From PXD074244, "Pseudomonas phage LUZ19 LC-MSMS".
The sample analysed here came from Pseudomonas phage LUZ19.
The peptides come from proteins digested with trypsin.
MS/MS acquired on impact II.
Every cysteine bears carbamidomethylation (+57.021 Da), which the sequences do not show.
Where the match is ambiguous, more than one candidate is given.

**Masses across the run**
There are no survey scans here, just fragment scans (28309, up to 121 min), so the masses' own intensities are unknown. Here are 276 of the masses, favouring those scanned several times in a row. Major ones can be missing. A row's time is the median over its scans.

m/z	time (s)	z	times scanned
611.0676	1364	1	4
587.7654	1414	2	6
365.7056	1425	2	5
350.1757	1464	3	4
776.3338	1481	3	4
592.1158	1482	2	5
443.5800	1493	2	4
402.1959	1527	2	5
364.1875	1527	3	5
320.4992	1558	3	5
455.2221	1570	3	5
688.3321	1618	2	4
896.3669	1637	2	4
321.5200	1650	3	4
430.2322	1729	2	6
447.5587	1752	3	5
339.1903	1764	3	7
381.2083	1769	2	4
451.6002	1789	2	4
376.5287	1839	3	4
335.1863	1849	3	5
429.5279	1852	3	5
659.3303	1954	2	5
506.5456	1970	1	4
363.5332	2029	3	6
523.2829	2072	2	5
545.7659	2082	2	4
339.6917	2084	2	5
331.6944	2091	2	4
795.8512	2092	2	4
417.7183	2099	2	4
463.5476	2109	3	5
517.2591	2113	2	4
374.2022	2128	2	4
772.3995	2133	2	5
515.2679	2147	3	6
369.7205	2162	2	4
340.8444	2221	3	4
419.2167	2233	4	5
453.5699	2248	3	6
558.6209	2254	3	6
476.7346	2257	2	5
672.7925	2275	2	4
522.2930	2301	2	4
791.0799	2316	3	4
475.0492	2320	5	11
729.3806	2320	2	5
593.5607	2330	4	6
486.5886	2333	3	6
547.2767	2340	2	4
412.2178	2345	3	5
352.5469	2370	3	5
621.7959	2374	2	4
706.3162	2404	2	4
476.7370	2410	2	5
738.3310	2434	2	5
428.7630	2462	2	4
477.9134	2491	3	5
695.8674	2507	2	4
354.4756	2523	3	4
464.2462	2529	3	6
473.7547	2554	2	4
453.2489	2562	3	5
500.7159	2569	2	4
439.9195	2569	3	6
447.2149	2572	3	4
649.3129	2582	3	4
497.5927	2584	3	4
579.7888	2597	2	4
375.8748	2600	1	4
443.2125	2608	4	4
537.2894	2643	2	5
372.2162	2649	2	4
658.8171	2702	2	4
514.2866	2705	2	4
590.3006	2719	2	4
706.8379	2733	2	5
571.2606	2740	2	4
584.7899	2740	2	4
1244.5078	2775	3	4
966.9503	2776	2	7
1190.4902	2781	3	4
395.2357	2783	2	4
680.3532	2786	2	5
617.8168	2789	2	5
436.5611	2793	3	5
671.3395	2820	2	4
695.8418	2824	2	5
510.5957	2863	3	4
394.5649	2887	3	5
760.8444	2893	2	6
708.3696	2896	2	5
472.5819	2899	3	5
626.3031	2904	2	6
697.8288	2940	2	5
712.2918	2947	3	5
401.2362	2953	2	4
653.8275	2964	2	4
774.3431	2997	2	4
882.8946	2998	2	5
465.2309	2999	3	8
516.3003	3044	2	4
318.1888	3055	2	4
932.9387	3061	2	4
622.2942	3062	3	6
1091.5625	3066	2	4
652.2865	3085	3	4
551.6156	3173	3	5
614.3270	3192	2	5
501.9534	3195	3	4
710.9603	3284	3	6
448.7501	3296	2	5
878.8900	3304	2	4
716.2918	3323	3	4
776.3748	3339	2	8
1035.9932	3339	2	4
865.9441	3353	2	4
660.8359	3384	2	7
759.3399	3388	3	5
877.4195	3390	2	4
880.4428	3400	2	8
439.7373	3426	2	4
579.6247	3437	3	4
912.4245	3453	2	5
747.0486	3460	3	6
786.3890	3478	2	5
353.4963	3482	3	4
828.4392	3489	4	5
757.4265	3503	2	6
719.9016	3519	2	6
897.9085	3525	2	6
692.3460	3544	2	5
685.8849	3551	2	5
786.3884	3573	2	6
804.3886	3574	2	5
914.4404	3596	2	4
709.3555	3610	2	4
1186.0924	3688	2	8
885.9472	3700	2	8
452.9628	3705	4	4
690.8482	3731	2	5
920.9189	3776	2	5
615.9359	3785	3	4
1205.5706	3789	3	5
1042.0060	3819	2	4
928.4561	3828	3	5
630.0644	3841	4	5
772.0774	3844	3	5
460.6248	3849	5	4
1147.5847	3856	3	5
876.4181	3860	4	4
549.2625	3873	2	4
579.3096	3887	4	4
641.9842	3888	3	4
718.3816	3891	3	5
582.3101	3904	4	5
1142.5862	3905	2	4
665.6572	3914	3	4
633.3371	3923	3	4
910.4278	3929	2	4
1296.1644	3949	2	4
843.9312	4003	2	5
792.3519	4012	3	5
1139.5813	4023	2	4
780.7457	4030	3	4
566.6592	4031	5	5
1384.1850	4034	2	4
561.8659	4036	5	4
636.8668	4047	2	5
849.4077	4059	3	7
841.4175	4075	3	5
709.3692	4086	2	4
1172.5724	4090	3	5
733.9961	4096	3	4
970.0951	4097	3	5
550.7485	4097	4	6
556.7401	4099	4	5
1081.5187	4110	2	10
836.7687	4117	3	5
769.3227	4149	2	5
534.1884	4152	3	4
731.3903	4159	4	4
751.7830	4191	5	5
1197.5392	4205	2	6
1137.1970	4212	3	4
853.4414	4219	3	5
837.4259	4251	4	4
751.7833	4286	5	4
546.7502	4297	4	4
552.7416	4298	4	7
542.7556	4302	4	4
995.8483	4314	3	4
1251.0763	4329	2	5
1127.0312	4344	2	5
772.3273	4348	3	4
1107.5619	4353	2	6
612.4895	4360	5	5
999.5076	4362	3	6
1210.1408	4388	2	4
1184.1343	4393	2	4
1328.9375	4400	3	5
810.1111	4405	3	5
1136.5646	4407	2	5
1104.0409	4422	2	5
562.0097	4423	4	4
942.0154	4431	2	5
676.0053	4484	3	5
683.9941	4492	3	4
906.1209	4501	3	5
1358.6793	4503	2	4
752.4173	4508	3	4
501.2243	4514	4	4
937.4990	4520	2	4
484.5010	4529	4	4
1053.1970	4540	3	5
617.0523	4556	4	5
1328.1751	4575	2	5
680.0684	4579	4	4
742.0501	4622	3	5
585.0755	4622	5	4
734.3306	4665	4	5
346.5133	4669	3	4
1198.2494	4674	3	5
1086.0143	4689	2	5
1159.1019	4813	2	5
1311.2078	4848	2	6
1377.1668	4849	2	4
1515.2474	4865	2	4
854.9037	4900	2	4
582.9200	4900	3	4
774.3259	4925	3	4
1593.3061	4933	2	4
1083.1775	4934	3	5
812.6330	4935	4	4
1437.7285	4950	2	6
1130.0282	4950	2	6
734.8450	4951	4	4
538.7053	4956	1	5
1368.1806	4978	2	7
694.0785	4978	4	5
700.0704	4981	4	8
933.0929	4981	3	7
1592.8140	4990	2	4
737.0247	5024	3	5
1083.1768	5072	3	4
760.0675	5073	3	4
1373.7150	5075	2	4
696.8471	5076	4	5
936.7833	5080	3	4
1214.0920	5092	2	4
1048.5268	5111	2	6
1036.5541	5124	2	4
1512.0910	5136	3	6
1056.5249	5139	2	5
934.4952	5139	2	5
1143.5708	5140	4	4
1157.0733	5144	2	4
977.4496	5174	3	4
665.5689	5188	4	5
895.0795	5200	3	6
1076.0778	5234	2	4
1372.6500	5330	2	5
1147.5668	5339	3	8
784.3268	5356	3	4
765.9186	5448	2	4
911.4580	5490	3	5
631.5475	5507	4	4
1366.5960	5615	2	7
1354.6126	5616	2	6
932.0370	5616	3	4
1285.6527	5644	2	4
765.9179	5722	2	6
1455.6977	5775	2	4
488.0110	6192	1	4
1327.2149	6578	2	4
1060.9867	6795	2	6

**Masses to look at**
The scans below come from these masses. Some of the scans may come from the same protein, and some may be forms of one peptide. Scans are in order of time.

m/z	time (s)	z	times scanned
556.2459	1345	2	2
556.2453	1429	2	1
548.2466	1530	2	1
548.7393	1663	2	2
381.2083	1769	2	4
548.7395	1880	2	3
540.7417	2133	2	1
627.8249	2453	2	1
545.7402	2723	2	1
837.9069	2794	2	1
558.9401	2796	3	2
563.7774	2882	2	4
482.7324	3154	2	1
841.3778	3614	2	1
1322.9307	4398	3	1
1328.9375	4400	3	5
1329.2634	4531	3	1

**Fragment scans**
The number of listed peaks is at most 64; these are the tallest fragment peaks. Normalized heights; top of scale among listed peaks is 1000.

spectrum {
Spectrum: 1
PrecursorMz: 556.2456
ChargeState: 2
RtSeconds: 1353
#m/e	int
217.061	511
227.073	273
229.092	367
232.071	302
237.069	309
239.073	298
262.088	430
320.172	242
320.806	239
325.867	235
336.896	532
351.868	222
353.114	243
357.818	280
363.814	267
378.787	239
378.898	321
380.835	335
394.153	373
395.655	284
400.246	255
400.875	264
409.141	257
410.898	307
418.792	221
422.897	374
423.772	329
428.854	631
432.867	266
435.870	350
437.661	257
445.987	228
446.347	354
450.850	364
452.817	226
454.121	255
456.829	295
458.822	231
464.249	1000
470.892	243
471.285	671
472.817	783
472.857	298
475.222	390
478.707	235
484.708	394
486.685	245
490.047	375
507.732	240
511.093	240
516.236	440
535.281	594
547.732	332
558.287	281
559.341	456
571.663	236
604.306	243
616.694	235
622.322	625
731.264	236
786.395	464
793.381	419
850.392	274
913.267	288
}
Possible sequences: {"M[Oxidation]NGGNSAGM[Oxidation]LK": "secure"}
Peak assignments:
ion	m/z
b2	262.09
y4	464.25
y5-CH4SO	471.29
y5	535.28
precursor-NH3++	547.73
y6-H2O	604.31
y6	622.32
y8	793.38
y9	850.39

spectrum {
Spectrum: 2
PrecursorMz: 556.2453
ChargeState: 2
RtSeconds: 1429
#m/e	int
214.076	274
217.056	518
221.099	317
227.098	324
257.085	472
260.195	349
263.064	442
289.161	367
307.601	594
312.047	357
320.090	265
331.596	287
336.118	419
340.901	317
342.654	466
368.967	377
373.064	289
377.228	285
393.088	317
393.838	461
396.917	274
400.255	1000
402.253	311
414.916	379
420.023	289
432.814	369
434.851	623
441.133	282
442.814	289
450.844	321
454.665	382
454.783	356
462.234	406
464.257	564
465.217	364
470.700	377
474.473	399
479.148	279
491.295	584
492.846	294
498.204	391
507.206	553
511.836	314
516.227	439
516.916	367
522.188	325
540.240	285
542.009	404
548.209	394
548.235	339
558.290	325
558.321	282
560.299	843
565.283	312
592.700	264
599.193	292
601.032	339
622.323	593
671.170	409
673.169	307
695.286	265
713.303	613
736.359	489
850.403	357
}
The same precursor as scan 1. The peaks in common include scan 1's y4, y6 and y9.
Possible sequences: {"M[Oxidation]NGGNSAGM[Oxidation]LK": "probable"}
Peak assignments:
ion	m/z
y2	260.20
y4-CH4SO	400.26
y4	464.26
y6-CH4SO	558.32
y6	622.32
y7	736.36
y9	850.40

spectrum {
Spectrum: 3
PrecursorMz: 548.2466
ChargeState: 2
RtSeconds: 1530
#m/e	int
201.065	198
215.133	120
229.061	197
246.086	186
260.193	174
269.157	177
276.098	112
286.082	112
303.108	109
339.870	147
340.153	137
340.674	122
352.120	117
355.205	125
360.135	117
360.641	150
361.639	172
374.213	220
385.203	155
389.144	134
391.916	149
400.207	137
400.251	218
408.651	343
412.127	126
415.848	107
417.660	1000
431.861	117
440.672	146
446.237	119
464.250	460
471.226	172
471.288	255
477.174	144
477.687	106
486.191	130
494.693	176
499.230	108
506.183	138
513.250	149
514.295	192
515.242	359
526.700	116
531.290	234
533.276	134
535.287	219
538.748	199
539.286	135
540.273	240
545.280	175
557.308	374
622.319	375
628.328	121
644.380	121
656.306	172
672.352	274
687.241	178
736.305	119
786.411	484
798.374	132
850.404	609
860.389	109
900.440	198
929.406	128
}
Compared with scan 2, the neutral mass is about 16.00 Da lighter. Recurring here: that scan's y2, y4, y6 and y9.
Possible sequences: {"MNGGNSAGM[Oxidation]LK": "secure"}
Peak assignments:
ion	m/z
b2-NH3	229.06
b2	246.09
y2	260.19
internal AGM[Oxidation]	276.10
b3-NH3	286.08
b3	303.11
b4	360.14
y4-CH4SO	400.25
y4-H2O	446.24
y4	464.25
y5-CH4SO	471.29
y5	535.29
y6	622.32
y9	850.40
y10-CH4SO	900.44

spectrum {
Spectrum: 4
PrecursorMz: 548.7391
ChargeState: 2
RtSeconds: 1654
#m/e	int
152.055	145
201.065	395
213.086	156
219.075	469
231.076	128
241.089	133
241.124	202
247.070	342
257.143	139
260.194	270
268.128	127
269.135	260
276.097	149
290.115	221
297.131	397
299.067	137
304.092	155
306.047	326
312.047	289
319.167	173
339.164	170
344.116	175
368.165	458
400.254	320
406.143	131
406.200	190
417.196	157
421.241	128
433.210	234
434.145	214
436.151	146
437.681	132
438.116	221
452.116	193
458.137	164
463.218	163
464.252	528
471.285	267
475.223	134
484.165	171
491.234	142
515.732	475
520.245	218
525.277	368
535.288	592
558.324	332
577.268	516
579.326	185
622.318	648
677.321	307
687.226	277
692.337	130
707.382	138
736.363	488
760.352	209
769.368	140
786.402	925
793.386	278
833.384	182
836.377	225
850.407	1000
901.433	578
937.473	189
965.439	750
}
Compared with scan 3, the neutral mass is about 0.99 Da heavier. Recurring here: scan 3's y2, y4, y5, y6 and y9. Moved by the same mass: scan 3's b2 to 247.07, b3 to 304.09.
Possible sequences: {"MN[Deamidated]GGNSAGM[Oxidation]LK": "secure"}
Peak assignments:
ion	m/z
b2	247.07
y2	260.19
a3	276.10
b3	304.09
internal N[Deamidated]GGN	344.12
y4-CH4SO	400.25
y9-NH3++	417.20
b5-NH3	458.14
y4	464.25
y5	535.29
y6-CH4SO	558.32
y6	622.32
y7	736.36
y9-CH4SO	786.40
y8	793.39
y9-NH3	833.38
y9	850.41
y10-CH4SO	901.43
y10	965.44

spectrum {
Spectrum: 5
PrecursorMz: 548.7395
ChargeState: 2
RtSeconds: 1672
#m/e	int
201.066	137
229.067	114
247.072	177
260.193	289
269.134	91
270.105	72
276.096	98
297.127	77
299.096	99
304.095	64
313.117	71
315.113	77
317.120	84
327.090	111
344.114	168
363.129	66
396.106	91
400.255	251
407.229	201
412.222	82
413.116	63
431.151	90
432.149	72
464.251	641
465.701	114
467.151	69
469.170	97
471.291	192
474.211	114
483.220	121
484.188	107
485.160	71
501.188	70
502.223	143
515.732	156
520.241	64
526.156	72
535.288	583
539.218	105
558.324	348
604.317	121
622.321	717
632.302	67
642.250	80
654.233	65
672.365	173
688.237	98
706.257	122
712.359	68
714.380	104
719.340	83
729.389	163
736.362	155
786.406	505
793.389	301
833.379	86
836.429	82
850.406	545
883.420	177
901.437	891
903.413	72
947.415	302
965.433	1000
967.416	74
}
Same precursor as scan 4 and at about the same time. Shared peaks include that scan's y2, y4, y5, y6, y7, y8, y9 and y10.
Possible sequences: {"MN[Deamidated]GGNSAGM[Oxidation]LK": "secure"}
Peak assignments:
ion	m/z
b2-H2O	229.07
b2	247.07
y2	260.19
a3	276.10
b3	304.10
internal SAGM[Oxidation]	363.13
y4-CH4SO	400.26
y3	407.23
y4	464.25
y5-CH4SO	471.29
y10-H2O++	474.21
y10++	483.22
y5	535.29
y6-CH4SO	558.32
y6-H2O	604.32
y6	622.32
y7-CH4SO	672.37
y7-NH3	719.34
y8-CH4SO	729.39
y7	736.36
y9-CH4SO	786.41
y8	793.39
y9-NH3	833.38
y9	850.41
y10-CH4SO	901.44
y10-H2O	947.42
y10	965.43

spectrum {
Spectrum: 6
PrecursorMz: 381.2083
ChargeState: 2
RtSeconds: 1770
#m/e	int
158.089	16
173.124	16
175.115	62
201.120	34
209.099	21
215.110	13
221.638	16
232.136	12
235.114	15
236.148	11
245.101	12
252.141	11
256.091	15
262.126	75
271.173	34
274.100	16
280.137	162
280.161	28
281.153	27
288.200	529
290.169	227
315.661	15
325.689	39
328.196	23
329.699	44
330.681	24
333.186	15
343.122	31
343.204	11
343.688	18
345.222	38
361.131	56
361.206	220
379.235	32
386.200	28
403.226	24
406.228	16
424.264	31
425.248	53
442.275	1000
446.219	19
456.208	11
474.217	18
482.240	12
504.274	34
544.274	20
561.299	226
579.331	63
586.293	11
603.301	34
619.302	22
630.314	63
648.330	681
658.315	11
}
Possible sequences: {"ISGTDIR": "secure"}
Peak assignments:
ion	m/z
y1-NH3	158.09
a2	173.12
y1	175.12
b2	201.12
internal GTD-H2O	256.09
y2-NH3	271.17
internal GTD	274.10
y5++	281.15
y2	288.20
y6-H2O++	315.66
internal SGTD	361.13
y3-NH3	386.20
y3	403.23
a5	446.22
b5-H2O	456.21
b5	474.22
y4	504.27
y5-NH3	544.27
y5	561.30
y6-H2O	630.31
y6	648.33

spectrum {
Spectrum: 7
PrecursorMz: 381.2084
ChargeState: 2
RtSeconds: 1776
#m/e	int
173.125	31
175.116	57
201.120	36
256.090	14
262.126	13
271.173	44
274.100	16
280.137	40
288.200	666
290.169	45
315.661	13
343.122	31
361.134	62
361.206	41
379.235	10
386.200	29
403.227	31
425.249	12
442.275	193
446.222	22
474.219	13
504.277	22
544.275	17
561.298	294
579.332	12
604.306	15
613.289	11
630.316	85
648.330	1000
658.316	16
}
Same precursor as scan 6 and at about the same time. The peaks in common include that scan's b2, b5, y1, y2, y3, y4, y5 and y6.
Possible sequences: {"ISGTDIR": "secure"}
Peak assignments:
ion	m/z
y1	175.12
b2	201.12
internal GTD-H2O	256.09
y2-NH3	271.17
internal GTD	274.10
y2	288.20
y6-H2O++	315.66
internal SGTD	361.13
y3-NH3	386.20
y3	403.23
a5	446.22
b5	474.22
y4	504.28
y5-NH3	544.28
y5	561.30
y6-H2O	630.32
y6	648.33

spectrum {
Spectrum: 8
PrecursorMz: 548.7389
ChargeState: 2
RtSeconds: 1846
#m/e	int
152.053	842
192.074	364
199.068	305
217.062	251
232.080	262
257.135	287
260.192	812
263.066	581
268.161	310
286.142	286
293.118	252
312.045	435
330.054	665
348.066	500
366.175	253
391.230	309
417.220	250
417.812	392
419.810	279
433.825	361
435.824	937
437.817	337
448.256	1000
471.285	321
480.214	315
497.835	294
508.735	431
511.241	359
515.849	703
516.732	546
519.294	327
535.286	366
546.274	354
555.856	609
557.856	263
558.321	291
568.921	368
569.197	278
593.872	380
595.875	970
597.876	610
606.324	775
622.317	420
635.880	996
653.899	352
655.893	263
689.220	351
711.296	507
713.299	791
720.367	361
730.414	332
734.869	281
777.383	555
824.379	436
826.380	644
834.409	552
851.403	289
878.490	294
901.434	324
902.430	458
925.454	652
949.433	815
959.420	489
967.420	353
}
Possible sequences: {"M[Oxidation]N[Deamidated]GGNSAGMLK": "secure"}
Peak assignments:
ion	m/z
y2	260.19
b2	263.07
y3	391.23
y4	448.26
y5	519.29
y6	606.32
b8-NH3	689.22
y7	720.37
y8	777.38
y9	834.41
y10	949.43

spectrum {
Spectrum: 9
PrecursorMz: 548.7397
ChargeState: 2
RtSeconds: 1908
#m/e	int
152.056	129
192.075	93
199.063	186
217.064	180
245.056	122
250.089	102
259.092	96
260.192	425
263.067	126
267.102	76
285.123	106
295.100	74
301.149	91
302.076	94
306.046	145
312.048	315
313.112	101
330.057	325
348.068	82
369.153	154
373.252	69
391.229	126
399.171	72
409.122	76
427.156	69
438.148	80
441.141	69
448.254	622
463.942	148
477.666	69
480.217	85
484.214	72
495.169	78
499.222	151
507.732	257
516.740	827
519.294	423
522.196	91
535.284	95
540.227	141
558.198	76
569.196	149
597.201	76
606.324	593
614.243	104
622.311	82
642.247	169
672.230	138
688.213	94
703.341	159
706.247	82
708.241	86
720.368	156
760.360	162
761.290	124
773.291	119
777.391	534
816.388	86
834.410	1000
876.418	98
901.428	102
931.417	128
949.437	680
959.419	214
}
Same precursor as scan 8. Recurring here: scan 8's y2, y4, y5, y6, y7, y8, y9 and y10.
Possible sequences: {"M[Oxidation]N[Deamidated]GGNSAGMLK": "secure"}
Peak assignments:
ion	m/z
b2-H2O	245.06
y2	260.19
b2	263.07
b3-H2O	302.08
b4-CH4SO	313.11
b5-CH4SO	427.16
y4	448.25
precursor-CH4SO++	516.74
y5	519.29
precursor-NH3++	540.23
y6	606.32
b8-CH4SO	642.25
y7-NH3	703.34
b8	706.25
y7	720.37
y8-NH3	760.36
y8	777.39
y9-H2O	816.39
y9	834.41
y10-H2O	931.42
y10	949.44

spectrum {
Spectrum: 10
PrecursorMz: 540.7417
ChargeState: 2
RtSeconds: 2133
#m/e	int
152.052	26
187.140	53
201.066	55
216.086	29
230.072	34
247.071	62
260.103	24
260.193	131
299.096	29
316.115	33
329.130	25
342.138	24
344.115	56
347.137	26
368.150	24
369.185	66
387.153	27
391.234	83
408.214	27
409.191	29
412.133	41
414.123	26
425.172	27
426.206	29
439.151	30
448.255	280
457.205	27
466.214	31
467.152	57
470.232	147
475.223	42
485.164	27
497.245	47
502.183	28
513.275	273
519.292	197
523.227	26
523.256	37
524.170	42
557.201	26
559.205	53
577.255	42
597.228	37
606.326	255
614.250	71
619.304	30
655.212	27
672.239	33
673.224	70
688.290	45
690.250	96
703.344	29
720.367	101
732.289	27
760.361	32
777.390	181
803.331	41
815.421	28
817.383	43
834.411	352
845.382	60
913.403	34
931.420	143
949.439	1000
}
Relative to scan 8, this peptide measures about 15.99 Da lighter. The peaks in common include scan 8's y3, y4, y5, y6, y7, y8, y9 and y10. Moved by the same mass: scan 8's b2 to 247.07.
Possible sequences: {"MN[Deamidated]GGNSAGMLK": "secure"}
Peak assignments:
ion	m/z
b2	247.07
internal AGM	260.10
y2	260.19
internal N[Deamidated]GGN	344.12
internal SAGM	347.14
y3	391.23
y9-NH3++	409.19
y4	448.26
y10-H2O++	466.21
y10++	475.22
y5	519.29
y6	606.33
b8-H2O	672.24
b8-NH3	673.22
b8	690.25
y7-NH3	703.34
y7	720.37
y8-NH3	760.36
y8	777.39
y9-NH3	817.38
y9	834.41
y10-H2O	931.42
y10	949.44

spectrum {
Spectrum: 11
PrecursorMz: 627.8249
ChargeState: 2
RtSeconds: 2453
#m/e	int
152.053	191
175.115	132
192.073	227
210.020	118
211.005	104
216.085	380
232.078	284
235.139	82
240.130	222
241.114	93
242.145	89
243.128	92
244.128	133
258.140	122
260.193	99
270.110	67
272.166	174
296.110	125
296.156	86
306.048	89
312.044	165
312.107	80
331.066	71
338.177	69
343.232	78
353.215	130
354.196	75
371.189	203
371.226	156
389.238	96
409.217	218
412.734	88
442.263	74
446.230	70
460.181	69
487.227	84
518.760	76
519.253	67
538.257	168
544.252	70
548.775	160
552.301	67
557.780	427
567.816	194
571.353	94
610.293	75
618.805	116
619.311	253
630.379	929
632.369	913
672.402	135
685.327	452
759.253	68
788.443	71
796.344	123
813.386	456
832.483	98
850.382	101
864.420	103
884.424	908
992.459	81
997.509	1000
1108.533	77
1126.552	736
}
Possible sequences: {"KELAQFEAYR": "secure"}
Peak assignments:
ion	m/z
y1	175.12
b2-H2O	240.13
b2-NH3	241.11
b2	258.14
y2	338.18
a3	343.23
b3-H2O	353.22
b3-NH3	354.20
b3	371.23
y3	409.22
b4	442.26
y4	538.26
b5-H2O	552.30
precursor-NH3++	619.31
y5	685.33
y6-NH3	796.34
y6	813.39
y7	884.42
y8	997.51
y9-H2O	1108.53
y9	1126.55

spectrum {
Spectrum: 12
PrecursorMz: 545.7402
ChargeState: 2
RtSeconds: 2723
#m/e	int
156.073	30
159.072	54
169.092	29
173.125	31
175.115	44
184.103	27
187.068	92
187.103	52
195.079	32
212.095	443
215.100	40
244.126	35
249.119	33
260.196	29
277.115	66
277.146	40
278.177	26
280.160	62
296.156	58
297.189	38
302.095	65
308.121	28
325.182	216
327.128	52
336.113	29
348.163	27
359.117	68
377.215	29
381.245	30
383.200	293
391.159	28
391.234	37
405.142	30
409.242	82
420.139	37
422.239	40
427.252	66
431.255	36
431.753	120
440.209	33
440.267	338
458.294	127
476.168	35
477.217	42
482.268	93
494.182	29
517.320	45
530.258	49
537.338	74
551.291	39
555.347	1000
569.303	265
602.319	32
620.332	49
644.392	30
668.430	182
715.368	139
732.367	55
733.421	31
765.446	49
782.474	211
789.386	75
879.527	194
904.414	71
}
Possible sequences: {"DADGYSVGLGH": "secure"}
Peak assignments:
ion	m/z
y1	156.07
a2	159.07
b2	187.07
b3	302.10
b4	359.12
y4	383.20
y5	482.27
y6-H2O	551.29
y6	569.30
y7	732.37
y8	789.39
y9	904.41

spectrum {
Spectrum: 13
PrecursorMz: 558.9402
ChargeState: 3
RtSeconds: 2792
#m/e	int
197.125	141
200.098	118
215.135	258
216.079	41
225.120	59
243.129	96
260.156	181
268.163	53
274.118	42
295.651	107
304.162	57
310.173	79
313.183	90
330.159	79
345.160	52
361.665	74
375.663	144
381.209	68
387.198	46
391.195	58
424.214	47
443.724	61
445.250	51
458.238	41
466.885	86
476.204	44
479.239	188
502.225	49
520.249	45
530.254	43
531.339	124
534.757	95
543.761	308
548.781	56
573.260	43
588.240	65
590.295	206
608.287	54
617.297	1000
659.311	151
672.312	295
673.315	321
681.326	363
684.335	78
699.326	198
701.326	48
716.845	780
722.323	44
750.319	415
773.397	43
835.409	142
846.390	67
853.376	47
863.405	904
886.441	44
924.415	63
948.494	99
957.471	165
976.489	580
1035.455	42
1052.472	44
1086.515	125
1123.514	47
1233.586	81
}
Possible sequences: {"ELAQFEAYRGEAYK": "secure"}
Peak assignments:
ion	m/z
a2	215.14
b2-H2O	225.12
b2	243.13
y2	310.17
y3	381.21
b4-H2O	424.21
y7++	443.72
y8++	479.24
internal EAYR	520.25
y9-H2O++	534.76
y9++	543.76
y10-H2O++	608.29
y10++	617.30
y11-H2O++	672.31
y11++	681.33
y12++	716.85
y13++	773.40
y7	886.44
y8	957.47
y9	1086.52
y10	1233.59

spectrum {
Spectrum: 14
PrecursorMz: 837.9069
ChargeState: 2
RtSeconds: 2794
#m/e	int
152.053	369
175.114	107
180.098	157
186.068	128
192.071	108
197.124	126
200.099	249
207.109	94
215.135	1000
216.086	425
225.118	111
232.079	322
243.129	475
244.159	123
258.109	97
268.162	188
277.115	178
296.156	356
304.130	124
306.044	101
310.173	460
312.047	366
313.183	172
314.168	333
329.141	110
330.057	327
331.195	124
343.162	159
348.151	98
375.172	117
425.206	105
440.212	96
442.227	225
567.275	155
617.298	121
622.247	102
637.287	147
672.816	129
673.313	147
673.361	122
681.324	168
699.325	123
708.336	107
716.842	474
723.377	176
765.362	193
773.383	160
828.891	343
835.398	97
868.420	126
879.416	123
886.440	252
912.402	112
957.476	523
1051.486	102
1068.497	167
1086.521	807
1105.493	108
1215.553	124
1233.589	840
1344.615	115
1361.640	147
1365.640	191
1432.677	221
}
The same neutral mass as scan 13, at another charge and at about the same time. Shared peaks include that scan's y7, y8, y9, y10, y10++, y11++, y12++ and y13++.
Possible sequences: {"ELAQFEAYRGEAYK": "secure"}
Peak assignments:
ion	m/z
a2	215.14
b2-H2O	225.12
b2	243.13
internal GEA	258.11
internal FE	277.12
b3-H2O	296.16
y2	310.17
internal LAQ	313.18
b3	314.17
internal FEA	348.15
b4-NH3	425.21
b4	442.23
y5	567.28
y10++	617.30
y11-NH3++	672.82
y11-NH3++ 13C	673.31
y11++	681.32
y12-NH3++	708.34
y12++	716.84
y6	723.38
y13++	773.38
precursor-H2O++	828.89
y7-H2O	868.42
y7	886.44
y8	957.48
y9-H2O	1068.50
y9	1086.52
y10	1233.59
y11-NH3	1344.62
y11	1361.64
b12	1365.64
y12	1432.68

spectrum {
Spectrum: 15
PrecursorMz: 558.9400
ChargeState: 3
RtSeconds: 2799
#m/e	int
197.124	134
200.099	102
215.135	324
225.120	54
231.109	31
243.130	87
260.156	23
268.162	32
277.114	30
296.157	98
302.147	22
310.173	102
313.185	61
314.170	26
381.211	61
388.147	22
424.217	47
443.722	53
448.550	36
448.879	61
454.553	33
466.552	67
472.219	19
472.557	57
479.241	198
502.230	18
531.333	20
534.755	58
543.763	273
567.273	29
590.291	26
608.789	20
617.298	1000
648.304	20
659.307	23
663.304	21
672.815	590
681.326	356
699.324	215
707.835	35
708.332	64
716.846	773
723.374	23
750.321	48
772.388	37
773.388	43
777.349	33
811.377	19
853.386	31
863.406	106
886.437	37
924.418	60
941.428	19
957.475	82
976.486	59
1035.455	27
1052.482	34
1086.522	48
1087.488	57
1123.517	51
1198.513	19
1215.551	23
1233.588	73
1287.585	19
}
The same precursor as scan 13 and at about the same time. Recurring here: that scan's y8++, y9, y9++, y10, y10++, y11++, y12++ and y13++.
Possible sequences: {"ELAQFEAYRGEAYK": "secure"}
Peak assignments:
ion	m/z
a2	215.14
b2-H2O	225.12
b2	243.13
b3-H2O	296.16
y2	310.17
internal LAQ	313.19
b3	314.17
y3	381.21
b4-H2O	424.22
y7++	443.72
y11+++	454.55
y8++	479.24
y9-H2O++	534.76
y9++	543.76
y5	567.27
y10-NH3++	608.79
y10++	617.30
y11-NH3++	672.82
y11++	681.33
y12-H2O++	707.84
y12-NH3++	708.33
y12++	716.85
y6	723.37
y13++	773.39
y7	886.44
y8	957.48
y9	1086.52
y10	1233.59

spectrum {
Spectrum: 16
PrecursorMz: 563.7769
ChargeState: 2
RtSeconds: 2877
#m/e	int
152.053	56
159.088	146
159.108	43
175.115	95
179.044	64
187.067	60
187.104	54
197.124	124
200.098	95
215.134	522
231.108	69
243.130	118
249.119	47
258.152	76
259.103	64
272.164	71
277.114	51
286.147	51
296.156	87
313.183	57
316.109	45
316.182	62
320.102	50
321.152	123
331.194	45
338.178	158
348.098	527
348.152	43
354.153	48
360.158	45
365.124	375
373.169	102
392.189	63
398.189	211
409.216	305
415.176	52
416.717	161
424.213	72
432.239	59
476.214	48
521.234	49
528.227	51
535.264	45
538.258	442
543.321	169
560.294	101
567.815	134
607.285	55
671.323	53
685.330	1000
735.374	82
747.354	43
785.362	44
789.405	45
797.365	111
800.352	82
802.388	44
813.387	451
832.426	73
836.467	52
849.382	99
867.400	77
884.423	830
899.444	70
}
Compared with scan 11, the neutral mass is about 128.10 Da lighter. Shared peaks include that scan's y1, y2, y3, y4, y5, y6 and y7. Shifted by that mass: that scan's b3 to 243.13 (b2 here).
Possible sequences: {"ELAQFEAYR": "secure"}
Peak assignments:
ion	m/z
y1	175.12
a2	215.13
b2	243.13
internal FE-CO	249.12
internal FE	277.11
b3-H2O	296.16
internal LAQ	313.18
y2-NH3	321.15
y2	338.18
internal FEA	348.15
y3-NH3	392.19
y6-H2O++	398.19
y3	409.22
b4-H2O	424.21
internal AQFE	476.21
y4-NH3	521.23
y4	538.26
y5	685.33
y6	813.39
y7-NH3	867.40
y7	884.42

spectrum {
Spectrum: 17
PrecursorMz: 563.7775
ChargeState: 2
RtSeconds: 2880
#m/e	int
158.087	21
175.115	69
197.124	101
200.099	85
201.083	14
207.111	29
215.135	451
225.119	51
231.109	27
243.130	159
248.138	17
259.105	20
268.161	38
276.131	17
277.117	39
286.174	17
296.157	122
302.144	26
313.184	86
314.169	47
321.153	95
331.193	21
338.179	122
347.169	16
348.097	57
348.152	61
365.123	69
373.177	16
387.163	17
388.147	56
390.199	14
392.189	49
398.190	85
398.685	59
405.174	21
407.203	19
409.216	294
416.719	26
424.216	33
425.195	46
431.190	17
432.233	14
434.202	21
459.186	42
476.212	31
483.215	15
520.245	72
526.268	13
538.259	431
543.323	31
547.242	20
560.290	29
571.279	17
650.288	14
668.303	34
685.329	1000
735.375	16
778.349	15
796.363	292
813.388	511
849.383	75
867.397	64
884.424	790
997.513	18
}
Same precursor as scan 16 and at about the same time. The peaks in common include that scan's b2, y2, y3, y4, y5, y6 and y7.
Possible sequences: {"ELAQFEAYR": "secure"}
Peak assignments:
ion	m/z
a2	215.14
b2	243.13
internal QF-CO	248.14
internal FE-H2O	259.11
internal QF	276.13
internal FE	277.12
a3	286.17
b3-H2O	296.16
internal LAQ	313.18
b3	314.17
y2-NH3	321.15
y2	338.18
internal AQF	347.17
internal FEA	348.15
internal QFE-H2O	387.16
y3-NH3	392.19
y6-H2O++	398.19
y6-NH3++	398.69
internal QFE	405.17
y6++	407.20
y3	409.22
b4-H2O	424.22
b4-NH3	425.20
y7-NH3++	434.20
internal AQFE	476.21
y4-H2O	520.25
y4	538.26
b5-H2O	571.28
y5-NH3	668.30
y5	685.33
y6-NH3	796.36
y6	813.39
y7-NH3	867.40
y7	884.42
y8	997.51

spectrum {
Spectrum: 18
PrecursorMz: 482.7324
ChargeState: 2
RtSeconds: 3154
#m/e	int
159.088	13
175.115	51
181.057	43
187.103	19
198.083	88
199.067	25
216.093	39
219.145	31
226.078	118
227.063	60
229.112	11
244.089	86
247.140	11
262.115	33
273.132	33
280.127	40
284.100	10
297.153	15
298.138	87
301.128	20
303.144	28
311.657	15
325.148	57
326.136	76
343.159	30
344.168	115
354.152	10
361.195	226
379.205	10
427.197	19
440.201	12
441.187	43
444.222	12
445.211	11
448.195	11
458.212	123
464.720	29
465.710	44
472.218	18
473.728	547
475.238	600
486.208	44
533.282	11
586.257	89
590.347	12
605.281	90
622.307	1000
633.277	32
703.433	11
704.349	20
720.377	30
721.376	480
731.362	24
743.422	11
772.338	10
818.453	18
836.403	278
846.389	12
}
Possible sequences: {"QDVFNWR": "secure"}
Peak assignments:
ion	m/z
imm W	159.09
y1	175.12
a2	216.09
b2-H2O	226.08
b2-NH3	227.06
b2	244.09
internal NW-CO	273.13
internal NW	301.13
y4-NH3++	303.14
y4++	311.66
b3-H2O	325.15
b3-NH3	326.14
b3	343.16
y2-NH3	344.17
y2	361.20
internal FNW	448.20
y3-NH3	458.21
b4-H2O	472.22
precursor-H2O++	473.73
y3	475.24
b5-H2O	586.26
y4-NH3	605.28
y4	622.31
y5-NH3	704.35
y5	721.38
b6-H2O	772.34
y6	836.40

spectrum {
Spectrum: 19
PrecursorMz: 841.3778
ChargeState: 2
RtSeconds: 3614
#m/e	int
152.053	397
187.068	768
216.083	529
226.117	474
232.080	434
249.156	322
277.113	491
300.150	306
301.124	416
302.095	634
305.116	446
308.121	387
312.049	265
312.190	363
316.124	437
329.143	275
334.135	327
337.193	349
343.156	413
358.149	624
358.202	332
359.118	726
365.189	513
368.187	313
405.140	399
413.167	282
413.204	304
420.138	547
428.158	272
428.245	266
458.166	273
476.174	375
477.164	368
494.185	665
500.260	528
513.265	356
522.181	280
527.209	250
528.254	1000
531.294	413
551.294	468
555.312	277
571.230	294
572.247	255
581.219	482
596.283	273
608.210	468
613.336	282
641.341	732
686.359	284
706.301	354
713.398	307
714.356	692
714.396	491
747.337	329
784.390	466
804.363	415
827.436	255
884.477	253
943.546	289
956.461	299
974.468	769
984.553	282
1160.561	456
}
Relative to scan 12, the neutral mass is about 591.28 Da heavier. The peaks in common include scan 12's b2, b3 and b4. Moved by the same mass: that scan's y1 to 747.34 (y7 here), y4 to 974.47 (y10 here), y6 to 1160.56 (y12 here).
Possible sequences: {"DADGYSVGLGHYLGSGN": "secure"}
Peak assignments:
ion	m/z
b2	187.07
y3	277.11
b3	302.10
internal GYS	308.12
y4-H2O	316.12
y4	334.14
internal GHY	358.15
b4	359.12
internal GLGH	365.19
a5	494.19
b5	522.18
y7	747.34
y8	804.36
y10-H2O	956.46
y10	974.47
y12	1160.56

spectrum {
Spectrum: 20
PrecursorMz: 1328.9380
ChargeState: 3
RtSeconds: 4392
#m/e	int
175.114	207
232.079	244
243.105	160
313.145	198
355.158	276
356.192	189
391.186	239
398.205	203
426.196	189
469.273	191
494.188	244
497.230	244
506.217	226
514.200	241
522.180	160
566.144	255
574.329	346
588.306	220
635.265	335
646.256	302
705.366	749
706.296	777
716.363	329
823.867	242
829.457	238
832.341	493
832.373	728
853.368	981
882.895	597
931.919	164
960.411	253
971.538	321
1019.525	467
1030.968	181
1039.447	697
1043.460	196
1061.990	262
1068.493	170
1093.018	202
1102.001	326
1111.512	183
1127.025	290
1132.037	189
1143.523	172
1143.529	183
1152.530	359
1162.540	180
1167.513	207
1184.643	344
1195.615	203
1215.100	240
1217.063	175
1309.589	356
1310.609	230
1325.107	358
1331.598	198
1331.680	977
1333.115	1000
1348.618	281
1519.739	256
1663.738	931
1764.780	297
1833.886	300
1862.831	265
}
Possible sequences: {"DADGYSVGLGHYLGSGNAGAGTTVTPEQAAQWFAEDTDR": "probable"}
Peak assignments:
ion	m/z
internal PEQA	426.20
a5	494.19
y4	506.22
b5	522.18
y5	635.27
y6	706.30
b17-NH3++	823.87
b17++	832.37
y7	853.37
y15++	882.90
b20++	931.92
y8	1039.45
y19++	1061.99
b24-H2O++	1102.00
b25-H2O++	1152.53
y9	1167.51
y11	1309.59
b13	1348.62
b17	1663.74
y15	1764.78
b20	1862.83

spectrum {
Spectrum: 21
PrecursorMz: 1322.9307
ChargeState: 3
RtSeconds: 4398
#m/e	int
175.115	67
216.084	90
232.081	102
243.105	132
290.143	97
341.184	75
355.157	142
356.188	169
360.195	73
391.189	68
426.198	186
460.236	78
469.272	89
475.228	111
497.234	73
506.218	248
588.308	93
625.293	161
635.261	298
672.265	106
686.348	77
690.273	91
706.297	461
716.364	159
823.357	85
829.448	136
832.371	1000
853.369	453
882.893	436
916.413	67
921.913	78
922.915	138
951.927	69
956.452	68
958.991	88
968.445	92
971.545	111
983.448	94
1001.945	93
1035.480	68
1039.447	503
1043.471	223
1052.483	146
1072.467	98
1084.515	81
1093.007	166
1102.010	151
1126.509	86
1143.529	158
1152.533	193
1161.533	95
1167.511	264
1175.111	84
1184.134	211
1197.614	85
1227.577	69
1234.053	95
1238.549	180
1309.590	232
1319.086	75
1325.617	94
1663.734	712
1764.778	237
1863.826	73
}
Possible sequences: {"D[Dehydrated]ADGYSVGLGHYLGSGNAGAGTTVTPEQAAQWFAEDTDR": "outside chance", "DAD[Dehydrated]GYSVGLGHYLGSGNAGAGTTVTPEQAAQWFAEDTDR": "outside chance", "DADGYSVGLGHYLGS[Dehydrated]GNAGAGTTVTPEQAAQWFAEDTDR": "outside chance", "DADGYS[Dehydrated]VGLGHYLGSGNAGAGTTVTPEQAAQWFAEDTDR": "outside chance"}
Positional isomers that this scan does not fully resolve.
Peak assignments, taking the likeliest candidate:
ion	m/z
y1	175.12
y2	290.14
y3	391.19
internal PEQA	426.20
internal PEQAA	497.23
y4	506.22
internal PEQAAQ	625.29
y5	635.26
b7-H2O	672.27
b7	690.27
y6	706.30
b17++	823.36
y14++	832.37
y7	853.37
y15++	882.89
b20++	922.92
b22++	1001.95
y8	1039.45
b23-H2O++	1043.47
b23++	1052.48
b24-H2O++	1093.01
b24++	1102.01
b25-H2O++	1143.53
b25++	1152.53
y22++	1161.53
y9	1167.51
y10	1238.55
y11	1309.59
y26++	1319.09
y14	1663.73
y15	1764.78
y16	1863.83

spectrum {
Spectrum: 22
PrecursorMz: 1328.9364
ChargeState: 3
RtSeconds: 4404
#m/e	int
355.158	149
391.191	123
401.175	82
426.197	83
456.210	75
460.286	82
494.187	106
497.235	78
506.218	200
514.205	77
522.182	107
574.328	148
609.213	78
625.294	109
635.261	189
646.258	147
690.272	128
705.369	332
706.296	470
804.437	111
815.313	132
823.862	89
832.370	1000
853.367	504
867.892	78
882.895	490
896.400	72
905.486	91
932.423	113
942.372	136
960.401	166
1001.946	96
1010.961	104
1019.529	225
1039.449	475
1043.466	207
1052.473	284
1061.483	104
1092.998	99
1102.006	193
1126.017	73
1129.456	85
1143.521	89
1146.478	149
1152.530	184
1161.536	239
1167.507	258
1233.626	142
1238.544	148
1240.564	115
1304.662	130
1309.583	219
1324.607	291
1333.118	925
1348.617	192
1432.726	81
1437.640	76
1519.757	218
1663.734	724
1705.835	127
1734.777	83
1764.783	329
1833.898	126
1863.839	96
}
The same precursor as scan 20 and at about the same time. Shared peaks include that scan's y5, y6, y7, y8, y9, y11, y15 and y15++.
Possible sequences: {"DADGYSVGLGHYLGSGNAGAGTTVTPEQAAQWFAEDTDR": "secure"}
Peak assignments:
ion	m/z
internal PEQ	355.16
y3	391.19
internal PEQA	426.20
internal TPEQ	456.21
a5	494.19
internal PEQAA	497.24
y4	506.22
b5	522.18
b6	609.21
internal PEQAAQ	625.29
y5	635.26
b7-H2O	690.27
y6	706.30
b17-NH3++	823.86
b17++	832.37
y7	853.37
b18++	867.89
y15++	882.90
b19++	896.40
y16++	932.42
b22-H2O++	1001.95
b22++	1010.96
y8	1039.45
b23-H2O++	1052.47
b23++	1061.48
b24-H2O++	1102.01
y21++	1126.02
b25-H2O++	1152.53
b25++	1161.54
y9	1167.51
y10	1238.54
y11	1309.58
b13	1348.62
y12	1437.64
b17	1663.73
b18	1734.78
y15	1764.78
y16	1863.84

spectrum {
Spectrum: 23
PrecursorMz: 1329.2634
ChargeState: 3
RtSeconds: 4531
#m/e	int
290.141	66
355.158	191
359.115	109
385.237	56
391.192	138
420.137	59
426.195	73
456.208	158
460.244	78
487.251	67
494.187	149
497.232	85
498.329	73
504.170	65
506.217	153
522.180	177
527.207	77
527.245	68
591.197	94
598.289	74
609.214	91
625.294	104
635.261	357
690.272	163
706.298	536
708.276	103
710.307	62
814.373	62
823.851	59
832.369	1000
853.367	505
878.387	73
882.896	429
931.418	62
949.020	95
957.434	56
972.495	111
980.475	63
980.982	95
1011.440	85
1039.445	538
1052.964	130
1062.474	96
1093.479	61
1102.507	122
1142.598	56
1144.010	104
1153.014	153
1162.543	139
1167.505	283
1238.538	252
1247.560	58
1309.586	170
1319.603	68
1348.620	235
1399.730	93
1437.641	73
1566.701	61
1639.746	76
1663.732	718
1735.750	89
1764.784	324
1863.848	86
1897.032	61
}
Compared with scan 20, this peptide measures about 0.98 Da heavier. The peaks in common include scan 20's y5, y6, y7, y8, y9, y11, y15 and y15++.
Possible sequences: {"DADGYSVGLGHYLGSGN[Deamidated]AGAGTTVTPEQAAQWFAEDTDR": "probable"}
Peak assignments:
ion	m/z
y2	290.14
internal PEQ	355.16
b4	359.12
y3	391.19
internal PEQA	426.20
internal TPEQ	456.21
a5	494.19
internal PEQAA	497.23
b5-H2O	504.17
y4	506.22
b5	522.18
b6-H2O	591.20
b6	609.21
internal PEQAAQ	625.29
y5	635.26
b7-H2O	690.27
y6	706.30
b7	708.28
y12-H2O++	710.31
b17-H2O++	823.85
y14++	832.37
y7	853.37
b9	878.39
y15++	882.90
b22++	1011.44
y8	1039.45
b23-H2O++	1052.96
b24-H2O++	1102.51
b25-H2O++	1153.01
y9	1167.51
y10	1238.54
y24++	1247.56
y11	1309.59
y26++	1319.60
b13	1348.62
y12	1437.64
y13	1566.70
y32++	1639.75
y14	1663.73
b18	1735.75
y15	1764.78

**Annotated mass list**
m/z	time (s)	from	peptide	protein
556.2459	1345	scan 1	M[Oxidation]NGGNSAGM[Oxidation]LK	gp36
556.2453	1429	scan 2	M[Oxidation]NGGNSAGM[Oxidation]LK	gp36
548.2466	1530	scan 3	MNGGNSAGM[Oxidation]LK	gp36
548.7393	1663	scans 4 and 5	MN[Deamidated]GGNSAGM[Oxidation]LK	gp36
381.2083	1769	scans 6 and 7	ISGTDIR	gp36
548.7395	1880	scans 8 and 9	M[Oxidation]N[Deamidated]GGNSAGMLK	gp36
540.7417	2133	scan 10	MN[Deamidated]GGNSAGMLK	gp36
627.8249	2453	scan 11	KELAQFEAYR	gp36
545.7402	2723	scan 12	DADGYSVGLGH	gp36
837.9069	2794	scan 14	ELAQFEAYRGEAYK	gp36
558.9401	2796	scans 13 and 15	ELAQFEAYRGEAYK	gp36
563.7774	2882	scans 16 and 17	ELAQFEAYR	gp36
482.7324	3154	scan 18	QDVFNWR	gp36
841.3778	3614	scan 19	DADGYSVGLGHYLGSGN	gp36
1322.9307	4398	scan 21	D[Dehydrated]ADGYSVGLGHYLGSGNAGAGTTVTPEQAAQWFAEDTDR (site uncertain)	gp36
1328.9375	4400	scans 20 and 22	DADGYSVGLGHYLGSGNAGAGTTVTPEQAAQWFAEDTDR	gp36
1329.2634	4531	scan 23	DADGYSVGLGHYLGSGN[Deamidated]AGAGTTVTPEQAAQWFAEDTDR	gp36

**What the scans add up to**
- Scans 1, 2, 3, 4, 5, 6, 7, 8, 9, 10, 11, 12, 13, 14, 15, 16, 17, 18, 19, 20, 21, 22 and 23: 9 peptides of Internal virion protein (gp36, A9J7C3). These scans cover residues 722-800 of its 898 residues.